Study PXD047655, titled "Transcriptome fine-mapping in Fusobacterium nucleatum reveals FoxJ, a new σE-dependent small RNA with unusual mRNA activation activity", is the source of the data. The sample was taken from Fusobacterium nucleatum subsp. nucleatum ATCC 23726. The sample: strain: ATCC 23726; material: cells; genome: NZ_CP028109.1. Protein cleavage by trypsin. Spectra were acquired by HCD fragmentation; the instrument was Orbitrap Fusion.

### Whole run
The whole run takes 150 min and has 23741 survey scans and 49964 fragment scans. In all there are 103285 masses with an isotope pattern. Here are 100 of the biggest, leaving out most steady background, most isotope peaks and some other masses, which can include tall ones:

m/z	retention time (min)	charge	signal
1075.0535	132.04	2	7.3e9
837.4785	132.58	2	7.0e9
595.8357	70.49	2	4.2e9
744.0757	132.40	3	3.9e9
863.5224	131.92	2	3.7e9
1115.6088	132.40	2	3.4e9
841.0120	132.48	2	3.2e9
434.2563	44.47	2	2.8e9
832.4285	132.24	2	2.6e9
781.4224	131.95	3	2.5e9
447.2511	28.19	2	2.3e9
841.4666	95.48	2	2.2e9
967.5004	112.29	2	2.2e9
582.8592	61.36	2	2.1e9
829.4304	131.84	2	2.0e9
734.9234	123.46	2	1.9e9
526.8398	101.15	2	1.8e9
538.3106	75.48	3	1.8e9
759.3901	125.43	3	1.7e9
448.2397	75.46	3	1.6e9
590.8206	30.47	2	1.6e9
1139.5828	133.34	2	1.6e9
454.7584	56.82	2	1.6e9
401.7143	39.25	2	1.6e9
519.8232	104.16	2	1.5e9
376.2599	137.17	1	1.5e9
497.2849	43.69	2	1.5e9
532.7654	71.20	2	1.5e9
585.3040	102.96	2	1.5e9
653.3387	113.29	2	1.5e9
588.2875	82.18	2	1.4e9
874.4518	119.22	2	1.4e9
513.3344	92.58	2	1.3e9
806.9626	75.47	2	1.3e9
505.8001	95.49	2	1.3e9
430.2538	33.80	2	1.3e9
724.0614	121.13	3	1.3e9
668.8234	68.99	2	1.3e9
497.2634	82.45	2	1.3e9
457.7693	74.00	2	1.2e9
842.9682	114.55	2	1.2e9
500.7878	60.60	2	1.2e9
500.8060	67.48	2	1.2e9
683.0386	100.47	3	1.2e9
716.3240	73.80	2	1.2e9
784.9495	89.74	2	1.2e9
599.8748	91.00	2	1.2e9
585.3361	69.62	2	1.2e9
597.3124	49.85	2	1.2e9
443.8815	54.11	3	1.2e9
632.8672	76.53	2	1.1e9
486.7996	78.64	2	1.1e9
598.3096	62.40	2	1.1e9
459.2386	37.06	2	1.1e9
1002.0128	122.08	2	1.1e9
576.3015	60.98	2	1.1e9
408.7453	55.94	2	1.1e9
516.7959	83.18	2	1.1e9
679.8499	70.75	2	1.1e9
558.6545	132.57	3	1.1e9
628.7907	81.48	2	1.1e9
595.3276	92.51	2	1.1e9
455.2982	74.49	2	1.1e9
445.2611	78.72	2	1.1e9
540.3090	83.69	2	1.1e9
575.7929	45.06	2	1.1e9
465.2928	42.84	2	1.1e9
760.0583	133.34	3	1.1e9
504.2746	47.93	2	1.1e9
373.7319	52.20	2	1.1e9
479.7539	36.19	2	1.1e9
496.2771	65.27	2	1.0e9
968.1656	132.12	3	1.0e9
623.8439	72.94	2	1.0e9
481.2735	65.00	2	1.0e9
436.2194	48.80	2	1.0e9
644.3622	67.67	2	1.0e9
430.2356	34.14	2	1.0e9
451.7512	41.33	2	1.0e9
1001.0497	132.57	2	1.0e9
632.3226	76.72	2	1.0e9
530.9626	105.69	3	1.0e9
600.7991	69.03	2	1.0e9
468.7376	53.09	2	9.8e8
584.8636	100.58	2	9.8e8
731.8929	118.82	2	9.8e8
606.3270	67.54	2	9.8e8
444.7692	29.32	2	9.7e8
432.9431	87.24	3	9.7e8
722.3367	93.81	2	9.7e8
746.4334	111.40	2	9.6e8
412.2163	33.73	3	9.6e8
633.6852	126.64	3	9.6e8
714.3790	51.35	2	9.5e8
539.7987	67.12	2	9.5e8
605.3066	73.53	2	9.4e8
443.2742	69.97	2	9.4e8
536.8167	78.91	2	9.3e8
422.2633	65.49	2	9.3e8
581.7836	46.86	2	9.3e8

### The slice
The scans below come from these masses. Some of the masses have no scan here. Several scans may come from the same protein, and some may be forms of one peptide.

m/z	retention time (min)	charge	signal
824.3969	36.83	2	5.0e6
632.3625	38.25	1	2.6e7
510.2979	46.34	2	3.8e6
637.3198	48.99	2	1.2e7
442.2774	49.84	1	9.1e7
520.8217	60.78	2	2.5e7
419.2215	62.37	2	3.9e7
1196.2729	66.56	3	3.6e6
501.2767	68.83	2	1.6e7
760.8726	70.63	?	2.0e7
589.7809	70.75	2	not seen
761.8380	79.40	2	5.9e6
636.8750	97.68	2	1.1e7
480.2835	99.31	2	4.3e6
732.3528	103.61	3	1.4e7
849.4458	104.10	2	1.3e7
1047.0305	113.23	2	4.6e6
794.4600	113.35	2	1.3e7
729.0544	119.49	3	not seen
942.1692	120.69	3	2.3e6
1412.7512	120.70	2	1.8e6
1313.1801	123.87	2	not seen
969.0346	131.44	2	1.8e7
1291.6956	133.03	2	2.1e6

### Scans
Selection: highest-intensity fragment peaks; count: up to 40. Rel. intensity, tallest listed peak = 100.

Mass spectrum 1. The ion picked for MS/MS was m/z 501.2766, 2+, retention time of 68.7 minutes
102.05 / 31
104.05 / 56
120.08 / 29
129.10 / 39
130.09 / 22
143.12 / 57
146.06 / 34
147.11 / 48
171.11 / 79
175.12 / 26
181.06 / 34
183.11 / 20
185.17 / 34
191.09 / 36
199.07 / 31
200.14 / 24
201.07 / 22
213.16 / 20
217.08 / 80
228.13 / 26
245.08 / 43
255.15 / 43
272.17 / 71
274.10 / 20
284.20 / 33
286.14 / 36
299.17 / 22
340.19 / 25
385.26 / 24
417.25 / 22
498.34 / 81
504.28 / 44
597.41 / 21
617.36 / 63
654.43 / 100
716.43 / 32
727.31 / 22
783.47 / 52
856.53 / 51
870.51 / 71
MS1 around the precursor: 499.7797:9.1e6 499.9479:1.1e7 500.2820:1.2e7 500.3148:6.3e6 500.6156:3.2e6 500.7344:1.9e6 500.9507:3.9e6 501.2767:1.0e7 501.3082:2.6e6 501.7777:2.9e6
Top hit: MSEGVLIPR
Conf.: firm, 99%
Interpreted peaks: 102.05 is E immonium, 104.05 is M immonium, 175.12 is y1, 191.09 is a2, 201.07 is b2-H2O, 255.15 is y2-NH3, 272.17 is y2, 274.10 is internal SEG, 286.14 is internal EGV, 385.26 is y3, 498.34 is y4, 597.41 is y5, 654.43 is y6, 783.47 is y7, 870.51 is y8
Apparently also in the isolation window: VALVLSGGGVK, 2+, precursor 500.31. Ions: 147.11 is y1, 171.11 is b2, 284.20 is b3, 417.25 is y5, 504.28 is y6, 617.36 is y7, 716.43 is y8

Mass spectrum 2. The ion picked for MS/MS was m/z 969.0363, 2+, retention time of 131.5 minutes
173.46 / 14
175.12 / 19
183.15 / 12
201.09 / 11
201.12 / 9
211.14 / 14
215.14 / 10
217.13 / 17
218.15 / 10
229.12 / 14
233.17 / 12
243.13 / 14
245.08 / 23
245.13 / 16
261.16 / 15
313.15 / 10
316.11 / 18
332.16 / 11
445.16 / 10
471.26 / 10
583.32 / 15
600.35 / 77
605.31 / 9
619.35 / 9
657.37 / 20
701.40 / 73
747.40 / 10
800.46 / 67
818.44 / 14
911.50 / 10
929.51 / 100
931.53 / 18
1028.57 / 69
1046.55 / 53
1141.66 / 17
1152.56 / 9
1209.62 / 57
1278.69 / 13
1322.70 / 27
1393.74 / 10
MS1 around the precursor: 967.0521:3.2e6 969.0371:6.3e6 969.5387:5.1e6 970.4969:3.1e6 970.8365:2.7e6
Top hit: IPFSTLTNYDVLLELAK
Conf.: good, 90%
Interpreted peaks: 183.15 is a2, 201.12 is y2-NH3, 211.14 is b2, 218.15 is y2, 1152.56 is b10, 1278.69 is y11

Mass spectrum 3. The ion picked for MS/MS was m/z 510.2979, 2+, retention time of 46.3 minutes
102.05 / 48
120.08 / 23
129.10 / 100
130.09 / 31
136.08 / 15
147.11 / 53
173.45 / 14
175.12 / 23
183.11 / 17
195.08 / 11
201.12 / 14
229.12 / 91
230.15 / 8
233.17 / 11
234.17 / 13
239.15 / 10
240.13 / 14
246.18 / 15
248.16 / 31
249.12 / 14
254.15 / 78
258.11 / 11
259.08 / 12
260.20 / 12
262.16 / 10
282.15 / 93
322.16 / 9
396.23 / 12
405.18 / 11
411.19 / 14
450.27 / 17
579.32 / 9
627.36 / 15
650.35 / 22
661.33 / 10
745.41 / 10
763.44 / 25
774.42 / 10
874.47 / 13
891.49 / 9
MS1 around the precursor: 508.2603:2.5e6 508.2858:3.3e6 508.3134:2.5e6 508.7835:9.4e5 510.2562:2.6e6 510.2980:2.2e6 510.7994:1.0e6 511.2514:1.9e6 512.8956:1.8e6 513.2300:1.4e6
Top hit: KQIAEGFVK
Conf.: firm, 99%
Interpreted peaks: 102.05 is E immonium, 120.08 is F immonium, 129.10 is y1-H2O, 130.09 is y1-NH3, 147.11 is y1, 239.15 is b2-H2O, 240.13 is b2-NH3, 246.18 is y2, 258.11 is internal AEG, 405.18 is internal AEGF, 450.27 is y4, 579.32 is y5, 650.35 is y6, 763.44 is y7, 774.42 is b7, 874.47 is y8-NH3, 891.49 is y8

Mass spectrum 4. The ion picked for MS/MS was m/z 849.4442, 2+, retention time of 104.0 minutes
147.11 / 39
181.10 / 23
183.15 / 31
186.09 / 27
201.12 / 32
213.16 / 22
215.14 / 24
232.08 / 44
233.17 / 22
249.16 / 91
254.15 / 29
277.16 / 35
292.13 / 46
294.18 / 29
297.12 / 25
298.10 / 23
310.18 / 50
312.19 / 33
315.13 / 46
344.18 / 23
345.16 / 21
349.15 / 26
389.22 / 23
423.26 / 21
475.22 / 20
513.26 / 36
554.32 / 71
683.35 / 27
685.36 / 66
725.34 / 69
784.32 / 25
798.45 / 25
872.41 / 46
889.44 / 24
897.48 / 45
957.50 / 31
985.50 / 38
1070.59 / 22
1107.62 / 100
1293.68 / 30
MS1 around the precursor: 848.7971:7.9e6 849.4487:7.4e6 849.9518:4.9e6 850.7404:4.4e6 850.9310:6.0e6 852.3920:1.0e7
Top hit: IYQGEPITLEMIYK
Conf.: firm, 99%
Interpreted peaks: 147.11 is y1, 249.16 is a2, 277.16 is b2, 294.18 is internal PIT-H2O, 297.12 is internal QGE-H2O, 310.18 is y2, 312.19 is internal PIT, 315.13 is internal QGE, 344.18 is internal TLE, 349.15 is internal YQG, 423.26 is y3, 475.22 is internal TLEM, 554.32 is y9(2+), 683.35 is y5, 685.36 is internal PITLEM, 897.48 is y7, 1107.62 is y9, 1293.68 is y11

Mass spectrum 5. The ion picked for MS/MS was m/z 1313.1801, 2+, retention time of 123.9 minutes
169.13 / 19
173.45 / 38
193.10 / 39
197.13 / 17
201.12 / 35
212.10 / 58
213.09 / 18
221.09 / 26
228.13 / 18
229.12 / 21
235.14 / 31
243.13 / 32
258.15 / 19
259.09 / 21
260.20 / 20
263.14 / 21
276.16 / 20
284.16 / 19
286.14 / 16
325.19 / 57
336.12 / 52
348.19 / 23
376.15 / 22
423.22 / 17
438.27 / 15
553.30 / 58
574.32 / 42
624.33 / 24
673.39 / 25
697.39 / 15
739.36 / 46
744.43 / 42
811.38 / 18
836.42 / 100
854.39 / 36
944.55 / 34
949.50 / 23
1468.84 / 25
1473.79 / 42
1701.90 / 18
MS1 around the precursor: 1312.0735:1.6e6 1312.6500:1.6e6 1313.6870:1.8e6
Top hit: EVEEPNILDIGSGSGAISIAVANELK
Conf.: good, 90%
Interpreted peaks: 201.12 is a2, 229.12 is b2, 258.15 is internal IGS, 260.20 is y2, 286.14 is internal DIG, 325.19 is internal PNI, 438.27 is internal PNIL, 553.30 is internal PNILD, 574.32 is y5, 673.39 is y6, 744.43 is y7, 811.38 is b7, 944.55 is y9, 1473.79 is y16, 1701.90 is y18

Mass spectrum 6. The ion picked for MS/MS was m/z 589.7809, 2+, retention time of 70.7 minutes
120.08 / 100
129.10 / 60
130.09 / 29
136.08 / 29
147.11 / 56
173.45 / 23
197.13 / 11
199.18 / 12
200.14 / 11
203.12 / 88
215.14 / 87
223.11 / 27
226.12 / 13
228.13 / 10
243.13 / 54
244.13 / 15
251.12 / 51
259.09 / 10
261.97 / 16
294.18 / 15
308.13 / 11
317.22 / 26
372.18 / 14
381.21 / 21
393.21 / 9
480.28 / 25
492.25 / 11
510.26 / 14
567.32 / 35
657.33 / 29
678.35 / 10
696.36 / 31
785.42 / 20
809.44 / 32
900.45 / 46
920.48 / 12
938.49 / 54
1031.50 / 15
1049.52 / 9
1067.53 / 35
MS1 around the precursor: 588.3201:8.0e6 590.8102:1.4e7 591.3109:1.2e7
Top hit: FMDKFESFK
Conf.: firm, 99%
Interpreted peaks: 120.08 is F immonium, 129.10 is y1-H2O, 130.09 is y1-NH3, 147.11 is y1, 251.12 is a2, 294.18 is y2, 381.21 is y3, 393.21 is y6(2+), 492.25 is y4-H2O, 510.26 is y4, 657.33 is y5, 785.42 is y6, 900.45 is y7, 1031.50 is y8

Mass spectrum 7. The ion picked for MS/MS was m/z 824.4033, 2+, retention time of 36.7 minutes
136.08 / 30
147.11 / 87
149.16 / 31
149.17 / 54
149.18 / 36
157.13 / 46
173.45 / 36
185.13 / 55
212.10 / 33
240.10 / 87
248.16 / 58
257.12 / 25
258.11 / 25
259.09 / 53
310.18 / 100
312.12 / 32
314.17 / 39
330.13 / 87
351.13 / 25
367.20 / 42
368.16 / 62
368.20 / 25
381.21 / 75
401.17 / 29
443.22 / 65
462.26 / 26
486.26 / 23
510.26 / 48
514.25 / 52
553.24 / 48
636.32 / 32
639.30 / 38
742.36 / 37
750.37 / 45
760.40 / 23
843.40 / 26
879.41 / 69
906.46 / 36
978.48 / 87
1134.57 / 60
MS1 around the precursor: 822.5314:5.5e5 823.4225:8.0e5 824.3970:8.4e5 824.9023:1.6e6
Top hit: EQQQGVVENSSSVEK
Conf.: good, 90%
Interpreted peaks: 147.11 is y1, 240.10 is b2-H2O, 258.11 is b2, 368.16 is b3-H2O, 462.26 is y4, 553.24 is b5-H2O, 636.32 is y6, 750.37 is y7, 879.41 is y8, 978.48 is y9, 1134.57 is y11

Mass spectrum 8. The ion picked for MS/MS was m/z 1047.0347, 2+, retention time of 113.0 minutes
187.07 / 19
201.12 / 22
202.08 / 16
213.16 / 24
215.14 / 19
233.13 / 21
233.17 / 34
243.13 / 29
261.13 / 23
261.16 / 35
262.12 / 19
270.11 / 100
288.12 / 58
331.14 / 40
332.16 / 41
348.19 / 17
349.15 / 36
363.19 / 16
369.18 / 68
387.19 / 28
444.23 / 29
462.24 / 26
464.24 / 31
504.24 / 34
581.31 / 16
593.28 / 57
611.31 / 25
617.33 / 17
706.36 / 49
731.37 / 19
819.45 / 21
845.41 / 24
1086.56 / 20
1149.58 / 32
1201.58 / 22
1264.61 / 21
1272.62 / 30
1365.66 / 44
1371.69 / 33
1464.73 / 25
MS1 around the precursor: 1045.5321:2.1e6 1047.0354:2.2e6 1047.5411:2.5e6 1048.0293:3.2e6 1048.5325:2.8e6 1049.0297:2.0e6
Top hit: IFNSFIVADLQNNLNQDK
Conf.: firm, 99%
Interpreted peaks: 233.17 is a2, 261.16 is b2, 331.14 is internal FNS-H2O, 348.19 is internal SFI, 349.15 is internal FNS, 444.23 is b4-H2O, 462.24 is b4, 504.24 is y4, 617.33 is y5, 731.37 is y6, 845.41 is y7, 1086.56 is y9, 1201.58 is y10, 1272.62 is y11, 1371.69 is y12
Apparently also in the isolation window: DATVLEVTDGC[Carbamidomethyl]LLIETSEK, 2+, precursor 1047.02. Ions: 187.07 is b2, 288.12 is b3, 363.19 is y3, 387.19 is b4, 464.24 is y4, 593.28 is y5, 706.36 is y6, 819.45 is y7, 1149.58 is y10, 1264.61 is y11, 1365.66 is y12, 1464.73 is y13

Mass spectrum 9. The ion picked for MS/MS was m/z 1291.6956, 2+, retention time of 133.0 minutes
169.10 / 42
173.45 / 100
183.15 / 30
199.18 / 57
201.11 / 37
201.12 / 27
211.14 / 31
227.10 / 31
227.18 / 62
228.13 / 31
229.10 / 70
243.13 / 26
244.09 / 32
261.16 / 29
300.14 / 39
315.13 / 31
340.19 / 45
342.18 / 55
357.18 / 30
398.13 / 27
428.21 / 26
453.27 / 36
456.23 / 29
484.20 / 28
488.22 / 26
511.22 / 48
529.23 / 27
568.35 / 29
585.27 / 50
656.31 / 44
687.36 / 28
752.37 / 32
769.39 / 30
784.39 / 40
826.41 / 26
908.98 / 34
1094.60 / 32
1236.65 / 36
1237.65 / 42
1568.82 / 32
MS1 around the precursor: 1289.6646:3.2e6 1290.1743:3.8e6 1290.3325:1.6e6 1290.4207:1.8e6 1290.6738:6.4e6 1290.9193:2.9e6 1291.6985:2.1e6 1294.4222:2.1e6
Top hit: unknown

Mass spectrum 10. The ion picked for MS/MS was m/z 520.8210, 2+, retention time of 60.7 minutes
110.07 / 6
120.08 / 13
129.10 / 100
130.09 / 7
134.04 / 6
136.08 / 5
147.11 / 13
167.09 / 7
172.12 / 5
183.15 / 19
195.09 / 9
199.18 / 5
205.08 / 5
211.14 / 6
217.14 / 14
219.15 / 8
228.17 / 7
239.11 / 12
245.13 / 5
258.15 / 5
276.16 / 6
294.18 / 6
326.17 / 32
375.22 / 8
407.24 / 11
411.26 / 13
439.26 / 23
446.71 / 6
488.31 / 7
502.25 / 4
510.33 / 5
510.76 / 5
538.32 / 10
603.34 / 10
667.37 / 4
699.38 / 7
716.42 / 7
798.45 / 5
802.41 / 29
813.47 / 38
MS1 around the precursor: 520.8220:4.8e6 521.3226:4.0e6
Top hit: KVPLDIVEK
Conf.: firm, 99%
Interpreted peaks: 129.10 is y1-H2O, 130.09 is y1-NH3, 147.11 is y1, 211.14 is b2-NH3, 228.17 is b2, 258.15 is y2-H2O, 276.16 is y2, 326.17 is internal PLD, 375.22 is y3, 407.24 is y7(2+), 439.26 is b8-NH3(2+), 488.31 is y4, 538.32 is internal PLDIV, 603.34 is y5, 667.37 is internal PLDIVE, 716.42 is y6, 813.47 is y7

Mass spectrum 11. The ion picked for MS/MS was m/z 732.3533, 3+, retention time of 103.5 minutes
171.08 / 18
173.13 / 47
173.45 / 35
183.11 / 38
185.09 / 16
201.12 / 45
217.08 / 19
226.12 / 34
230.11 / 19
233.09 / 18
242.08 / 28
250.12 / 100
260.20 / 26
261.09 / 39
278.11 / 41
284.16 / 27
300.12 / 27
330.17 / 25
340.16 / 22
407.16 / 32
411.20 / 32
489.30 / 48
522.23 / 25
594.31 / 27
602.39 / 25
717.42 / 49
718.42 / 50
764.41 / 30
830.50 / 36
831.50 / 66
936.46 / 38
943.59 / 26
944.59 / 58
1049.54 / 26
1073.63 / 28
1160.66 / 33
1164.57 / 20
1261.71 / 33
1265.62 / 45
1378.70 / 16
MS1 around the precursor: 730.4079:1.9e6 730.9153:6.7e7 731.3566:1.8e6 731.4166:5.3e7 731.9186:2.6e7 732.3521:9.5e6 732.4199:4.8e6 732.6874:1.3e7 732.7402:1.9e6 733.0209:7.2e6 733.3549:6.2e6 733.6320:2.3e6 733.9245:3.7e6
Top hit: NYEPQNALTDLGDGLHFYK
Conf.: firm, 99%
Interpreted peaks: 250.12 is a2, 261.09 is b2-NH3, 278.11 is b2, 330.17 is internal LTD, 340.16 is internal PQN, 407.16 is b3, 411.20 is internal PQNA, 594.31 is y4, 764.41 is y6, 936.46 is y8, 1049.54 is y9, 1164.57 is y10, 1265.62 is y11, 1378.70 is y12
Apparently also in the isolation window: VTTSELLDITQLK, 2+, precursor 730.92. Ions: 201.12 is b2, 260.20 is y2, 489.30 is y4, 602.39 is y5, 717.42 is y6, 830.50 is y7, 943.59 is y8

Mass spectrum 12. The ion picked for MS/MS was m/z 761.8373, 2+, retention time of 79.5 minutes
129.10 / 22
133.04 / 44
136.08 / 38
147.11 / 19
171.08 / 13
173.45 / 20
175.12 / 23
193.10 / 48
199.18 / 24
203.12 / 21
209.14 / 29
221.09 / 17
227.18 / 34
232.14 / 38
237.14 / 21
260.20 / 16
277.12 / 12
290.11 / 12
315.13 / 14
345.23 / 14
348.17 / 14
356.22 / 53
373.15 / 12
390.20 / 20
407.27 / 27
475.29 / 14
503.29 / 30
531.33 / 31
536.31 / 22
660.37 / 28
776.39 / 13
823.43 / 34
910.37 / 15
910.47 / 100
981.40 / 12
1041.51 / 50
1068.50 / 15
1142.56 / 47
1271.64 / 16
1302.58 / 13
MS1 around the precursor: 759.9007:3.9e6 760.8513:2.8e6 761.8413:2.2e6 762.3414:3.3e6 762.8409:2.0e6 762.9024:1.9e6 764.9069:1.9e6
Top hit: GYC[Carbamidomethyl]TMSYESVIGR
Conf.: firm, 99%
Interpreted peaks: 133.04 is C(cam) immonium, 136.08 is Y immonium, 175.12 is y1, 193.10 is a2, 221.09 is b2, 232.14 is y2, 345.23 is y3, 531.33 is y5, 660.37 is y6, 823.43 is y7, 910.47 is y8, 1041.51 is y9, 1142.56 is y10, 1302.58 is y11

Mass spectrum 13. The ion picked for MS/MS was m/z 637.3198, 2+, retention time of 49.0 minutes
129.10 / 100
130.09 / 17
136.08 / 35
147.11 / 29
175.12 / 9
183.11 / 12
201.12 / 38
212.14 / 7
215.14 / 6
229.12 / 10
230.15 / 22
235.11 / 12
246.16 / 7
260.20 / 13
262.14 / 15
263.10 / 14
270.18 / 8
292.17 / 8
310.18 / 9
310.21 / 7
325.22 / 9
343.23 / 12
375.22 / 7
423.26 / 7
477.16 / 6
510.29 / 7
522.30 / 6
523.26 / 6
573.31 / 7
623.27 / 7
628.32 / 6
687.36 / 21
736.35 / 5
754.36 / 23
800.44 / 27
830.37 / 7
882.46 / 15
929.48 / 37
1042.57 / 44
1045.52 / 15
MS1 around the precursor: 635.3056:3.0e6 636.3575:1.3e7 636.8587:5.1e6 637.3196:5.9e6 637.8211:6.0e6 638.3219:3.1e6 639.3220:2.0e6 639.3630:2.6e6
Top hit: EVYKDESYLK
Conf.: firm, 99%
Interpreted peaks: 129.10 is y1-H2O, 130.09 is y1-NH3, 136.08 is Y immonium, 147.11 is y1, 201.12 is a2, 229.12 is b2, 260.20 is y2, 423.26 is y3, 510.29 is y4, 523.26 is y8(2+), 628.32 is precursor-H2O(2+), 736.35 is y6-H2O, 754.36 is y6, 882.46 is y7, 1045.52 is y8

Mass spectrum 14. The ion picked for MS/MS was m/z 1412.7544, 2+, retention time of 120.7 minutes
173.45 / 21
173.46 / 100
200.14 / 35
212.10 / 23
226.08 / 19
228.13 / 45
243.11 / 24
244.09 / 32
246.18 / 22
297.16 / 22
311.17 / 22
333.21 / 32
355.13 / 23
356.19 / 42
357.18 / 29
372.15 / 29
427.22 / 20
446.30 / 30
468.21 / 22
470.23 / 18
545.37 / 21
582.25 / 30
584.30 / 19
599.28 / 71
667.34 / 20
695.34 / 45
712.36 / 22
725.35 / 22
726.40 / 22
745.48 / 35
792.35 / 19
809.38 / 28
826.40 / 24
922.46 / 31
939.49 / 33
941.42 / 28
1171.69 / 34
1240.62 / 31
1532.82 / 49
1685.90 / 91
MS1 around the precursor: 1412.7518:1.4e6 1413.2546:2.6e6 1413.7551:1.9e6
Top hit: NLQNELNISIPESSNPLTDSLVISVK
Conf.: firm, 99%
Interpreted peaks: 200.14 is a2, 212.10 is internal NP, 226.08 is internal NE-H2O, 228.13 is b2, 243.11 is internal QN, 244.09 is internal NE, 246.18 is y2, 333.21 is y3, 356.19 is b3, 357.18 is internal NEL, 372.15 is internal QNE, 427.22 is internal SIPE, 446.30 is y4, 470.23 is b4, 545.37 is y5, 582.25 is b5-NH3, 599.28 is b5, 695.34 is b6-NH3, 712.36 is b6, 745.48 is y7, 809.38 is b7-NH3, 826.40 is b7, 922.46 is b8-NH3, 939.49 is b8, 1171.69 is y11, 1685.90 is y16

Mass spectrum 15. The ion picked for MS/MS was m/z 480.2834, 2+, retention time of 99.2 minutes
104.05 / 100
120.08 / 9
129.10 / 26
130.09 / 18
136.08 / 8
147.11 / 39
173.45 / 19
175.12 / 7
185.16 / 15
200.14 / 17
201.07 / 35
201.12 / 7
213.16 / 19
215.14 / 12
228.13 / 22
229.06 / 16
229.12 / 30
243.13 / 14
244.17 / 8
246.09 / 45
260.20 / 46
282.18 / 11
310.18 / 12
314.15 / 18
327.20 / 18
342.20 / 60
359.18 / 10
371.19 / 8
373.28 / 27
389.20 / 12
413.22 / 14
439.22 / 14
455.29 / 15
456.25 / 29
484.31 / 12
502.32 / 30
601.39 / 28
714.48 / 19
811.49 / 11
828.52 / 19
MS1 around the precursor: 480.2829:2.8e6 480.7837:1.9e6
Top hit: MNLVEILK
Conf.: firm, 99%
Interpreted peaks: 104.05 is M immonium, 129.10 is y1-H2O, 130.09 is y1-NH3, 147.11 is y1, 185.16 is internal LV-CO, 200.14 is internal NL-CO, 201.12 is internal VE-CO, 213.16 is internal LV, 215.14 is internal EI-CO, 228.13 is internal NL, 229.06 is b2-NH3, 229.12 is internal VE, 243.13 is internal EI, 246.09 is b2, 260.20 is y2, 327.20 is internal NLV, 342.20 is internal LVE, 359.18 is b3, 373.28 is y3, 455.29 is internal LVEI, 456.25 is internal NLVE, 484.31 is y4-H2O, 502.32 is y4, 601.39 is y5, 714.48 is y6, 811.49 is y7-NH3, 828.52 is y7

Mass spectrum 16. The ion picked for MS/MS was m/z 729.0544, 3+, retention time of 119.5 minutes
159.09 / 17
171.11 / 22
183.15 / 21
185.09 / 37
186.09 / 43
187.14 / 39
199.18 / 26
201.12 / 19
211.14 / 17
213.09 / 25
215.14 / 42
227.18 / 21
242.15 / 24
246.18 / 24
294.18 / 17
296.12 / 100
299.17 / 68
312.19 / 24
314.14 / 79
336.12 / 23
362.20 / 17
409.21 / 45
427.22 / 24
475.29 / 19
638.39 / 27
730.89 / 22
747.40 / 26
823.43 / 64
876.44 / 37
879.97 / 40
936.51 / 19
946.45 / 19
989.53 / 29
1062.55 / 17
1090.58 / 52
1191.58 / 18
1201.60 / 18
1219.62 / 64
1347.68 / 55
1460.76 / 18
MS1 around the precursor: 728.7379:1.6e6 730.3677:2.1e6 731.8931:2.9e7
Top hit: DPTLLGQIQETIESREEVK
Conf.: good, 90%
Interpreted peaks: 171.11 is internal LG, 185.09 is a2, 186.09 is internal GQ, 187.14 is internal TL-CO, 199.18 is internal LL-CO, 213.09 is b2, 215.14 is internal TL, 227.18 is internal LL, 242.15 is internal QI, 246.18 is y2, 294.18 is internal PTL-H2O, 296.12 is b3-H2O, 299.17 is internal LGQ, 312.19 is internal PTL, 314.14 is b3, 409.21 is b4-H2O, 427.22 is b4, 730.89 is y12(2+), 747.40 is y6, 823.43 is y14(2+), 876.44 is y7, 879.97 is y15(2+), 936.51 is y16(2+), 989.53 is y8, 1090.58 is y9, 1201.60 is y10-H2O, 1219.62 is y10, 1347.68 is y11, 1460.76 is y12

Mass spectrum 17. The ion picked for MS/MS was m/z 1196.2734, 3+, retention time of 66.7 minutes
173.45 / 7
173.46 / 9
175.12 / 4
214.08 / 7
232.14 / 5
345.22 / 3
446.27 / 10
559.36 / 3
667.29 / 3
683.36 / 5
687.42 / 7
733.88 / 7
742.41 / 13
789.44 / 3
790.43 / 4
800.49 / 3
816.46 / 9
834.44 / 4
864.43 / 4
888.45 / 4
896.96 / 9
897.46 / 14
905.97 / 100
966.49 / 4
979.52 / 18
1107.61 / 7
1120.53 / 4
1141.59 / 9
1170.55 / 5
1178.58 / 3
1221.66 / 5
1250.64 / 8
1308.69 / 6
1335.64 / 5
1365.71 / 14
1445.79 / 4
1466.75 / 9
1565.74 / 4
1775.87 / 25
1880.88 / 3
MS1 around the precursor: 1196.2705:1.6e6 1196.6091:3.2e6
Top hit: none found

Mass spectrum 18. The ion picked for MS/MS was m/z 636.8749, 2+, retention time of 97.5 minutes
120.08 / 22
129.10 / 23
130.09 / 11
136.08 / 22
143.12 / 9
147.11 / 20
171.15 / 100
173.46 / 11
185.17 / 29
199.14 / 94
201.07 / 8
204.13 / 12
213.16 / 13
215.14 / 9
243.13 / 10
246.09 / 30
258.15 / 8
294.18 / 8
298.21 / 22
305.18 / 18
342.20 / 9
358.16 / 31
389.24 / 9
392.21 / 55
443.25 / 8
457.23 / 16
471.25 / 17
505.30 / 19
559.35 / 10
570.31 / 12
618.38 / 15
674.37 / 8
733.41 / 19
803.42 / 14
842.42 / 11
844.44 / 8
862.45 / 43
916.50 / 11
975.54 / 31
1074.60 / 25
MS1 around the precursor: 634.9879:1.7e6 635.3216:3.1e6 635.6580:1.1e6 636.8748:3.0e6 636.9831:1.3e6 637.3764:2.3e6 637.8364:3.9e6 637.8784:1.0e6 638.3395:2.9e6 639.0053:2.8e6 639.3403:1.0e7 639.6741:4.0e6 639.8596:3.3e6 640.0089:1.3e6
Top hit: VVVIEDLISTGK
Conf.: firm, 99%
Interpreted peaks: 129.10 is y1-H2O, 130.09 is y1-NH3, 147.11 is y1, 171.15 is a2, 185.17 is internal VI-CO, 199.14 is b2, 204.13 is y2, 213.16 is internal VI, 215.14 is internal IE-CO, 243.13 is internal IE, 298.21 is b3, 305.18 is y3, 342.20 is internal VIE, 358.16 is internal IED, 392.21 is y4, 457.23 is internal VIED, 471.25 is internal IEDL, 505.30 is y5, 618.38 is y6, 733.41 is y7, 844.44 is y8-H2O, 862.45 is y8, 975.54 is y9, 1074.60 is y10

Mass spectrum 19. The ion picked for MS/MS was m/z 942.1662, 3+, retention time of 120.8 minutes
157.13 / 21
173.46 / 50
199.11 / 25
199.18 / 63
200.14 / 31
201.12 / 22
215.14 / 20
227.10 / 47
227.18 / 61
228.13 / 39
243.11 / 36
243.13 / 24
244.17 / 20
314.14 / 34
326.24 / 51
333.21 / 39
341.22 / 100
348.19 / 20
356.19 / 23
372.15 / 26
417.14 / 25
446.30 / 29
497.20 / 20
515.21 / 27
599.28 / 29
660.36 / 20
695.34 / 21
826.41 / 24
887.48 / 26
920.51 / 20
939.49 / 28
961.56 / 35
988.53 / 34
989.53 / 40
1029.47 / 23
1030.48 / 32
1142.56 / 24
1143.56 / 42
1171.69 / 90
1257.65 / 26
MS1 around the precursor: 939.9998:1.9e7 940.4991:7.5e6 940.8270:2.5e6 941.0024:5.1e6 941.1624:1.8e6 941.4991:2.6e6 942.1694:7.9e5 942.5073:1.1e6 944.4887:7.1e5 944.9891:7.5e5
The same neutral mass as scan 14, at another charge and at about the same time. Shared peaks include scan 14's b2, b3, b5, b7, b8, y3, y4 and y11.
Top hit: NLQNELNISIPESSNPLTDSLVISVK
Conf.: good, 90%
Interpreted peaks: 200.14 is a2, 215.14 is y4-NH3(2+), 228.13 is b2, 314.14 is internal PES, 326.24 is internal LVI, 333.21 is y3, 341.22 is internal LNI, 356.19 is b3, 372.15 is internal QNE, 446.30 is y4, 515.21 is internal PESSN, 599.28 is b5, 695.34 is b6-NH3, 826.41 is b7, 939.49 is b8, 961.56 is y9, 1171.69 is y11

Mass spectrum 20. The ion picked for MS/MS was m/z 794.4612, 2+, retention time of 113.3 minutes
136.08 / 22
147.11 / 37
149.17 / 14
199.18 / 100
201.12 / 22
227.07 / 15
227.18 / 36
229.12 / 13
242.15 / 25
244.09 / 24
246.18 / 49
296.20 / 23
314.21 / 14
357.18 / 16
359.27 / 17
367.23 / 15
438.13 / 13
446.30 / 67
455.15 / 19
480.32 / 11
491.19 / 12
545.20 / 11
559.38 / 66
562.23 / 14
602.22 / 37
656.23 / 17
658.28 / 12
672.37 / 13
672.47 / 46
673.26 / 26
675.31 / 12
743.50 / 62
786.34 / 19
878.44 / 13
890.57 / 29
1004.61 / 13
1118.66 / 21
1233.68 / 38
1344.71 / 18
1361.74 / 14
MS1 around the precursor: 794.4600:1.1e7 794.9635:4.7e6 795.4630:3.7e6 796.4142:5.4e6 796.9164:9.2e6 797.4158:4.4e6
Top hit: ILQDNNFAILSIVK
Conf.: firm, 99%
Interpreted peaks: 147.11 is y1, 199.18 is a2, 201.12 is internal LS, 227.18 is b2, 242.15 is internal LQ, 244.09 is internal QD, 246.18 is y2, 296.20 is internal ILS-H2O, 314.21 is internal ILS, 357.18 is internal LQD, 359.27 is y3, 446.30 is y4, 491.19 is internal DNNF, 559.38 is y5, 672.37 is y12-H2O(2+), 672.47 is y6, 743.50 is y7, 890.57 is y8, 1004.61 is y9, 1118.66 is y10, 1233.68 is y11, 1344.71 is y12-NH3, 1361.74 is y12

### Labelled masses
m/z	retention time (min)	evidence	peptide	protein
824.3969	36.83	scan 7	EQQQGVVENSSSVEK	Caldesmon (CDM) (D5RE28)
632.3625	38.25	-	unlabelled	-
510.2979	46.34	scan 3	KQIAEGFVK	pyrE
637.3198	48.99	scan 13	EVYKDESYLK	FtsX extracellular domain-containing protein (D5RDZ4)
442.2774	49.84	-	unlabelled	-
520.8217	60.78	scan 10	KVPLDIVEK	Uncharacterized protein (D5RAR1)
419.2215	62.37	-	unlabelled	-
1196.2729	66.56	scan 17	unlabelled	-
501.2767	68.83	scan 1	MSEGVLIPR	prmC
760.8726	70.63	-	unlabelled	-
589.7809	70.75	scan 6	FMDKFESFK	FtsX extracellular domain-containing protein (D5RDZ4)
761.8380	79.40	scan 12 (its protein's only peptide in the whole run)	GYC[Carbamidomethyl]TMSYESVIGR	MFS transporter (D5RAC3) (rests on one peptide)
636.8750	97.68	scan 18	VVVIEDLISTGK	pyrE
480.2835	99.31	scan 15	MNLVEILK	prmC
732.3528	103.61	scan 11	NYEPQNALTDLGDGLHFYK	prmC
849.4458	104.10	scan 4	IYQGEPITLEMIYK	Uncharacterized protein (D5RAR1)
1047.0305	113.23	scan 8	IFNSFIVADLQNNLNQDK	FtsX extracellular domain-containing protein (D5RDZ4)
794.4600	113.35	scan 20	ILQDNNFAILSIVK	prmC
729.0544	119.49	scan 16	DPTLLGQIQETIESREEVK	FtsX extracellular domain-containing protein (D5RDZ4)
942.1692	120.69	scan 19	NLQNELNISIPESSNPLTDSLVISVK	FtsX extracellular domain-containing protein (D5RDZ4)
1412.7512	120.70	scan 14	NLQNELNISIPESSNPLTDSLVISVK	FtsX extracellular domain-containing protein (D5RDZ4)
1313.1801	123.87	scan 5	EVEEPNILDIGSGSGAISIAVANELK	prmC
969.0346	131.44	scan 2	IPFSTLTNYDVLLELAK	pyrE
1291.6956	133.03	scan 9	unlabelled	-

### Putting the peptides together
- Scans 1, 5, 11, 15 and 20: 5 peptides of Release factor glutamine methyltransferase (prmC, D5RBT7). These scans cover residues 1-8, 169-177, 193-218, 288-306 and 337-350 of its 383 residues.
- Scans 2, 3 and 18: 3 peptides of Orotate phosphoribosyltransferase (pyrE, P58856). These scans cover residues 57-65, 125-136 and 175-191 of its 211 residues.
- Scans 4 and 10: 2 peptides of Uncharacterized protein (HMPREF0397_0296, D5RAR1). These scans cover residues 164-186 of its 212 residues.
- Scans 6, 8, 13, 14, 16 and 19: 5 peptides of FtsX extracellular domain-containing protein (HMPREF0397_1429, D5RDZ4). These scans cover residues 51-68 and 87-150 of its 308 residues.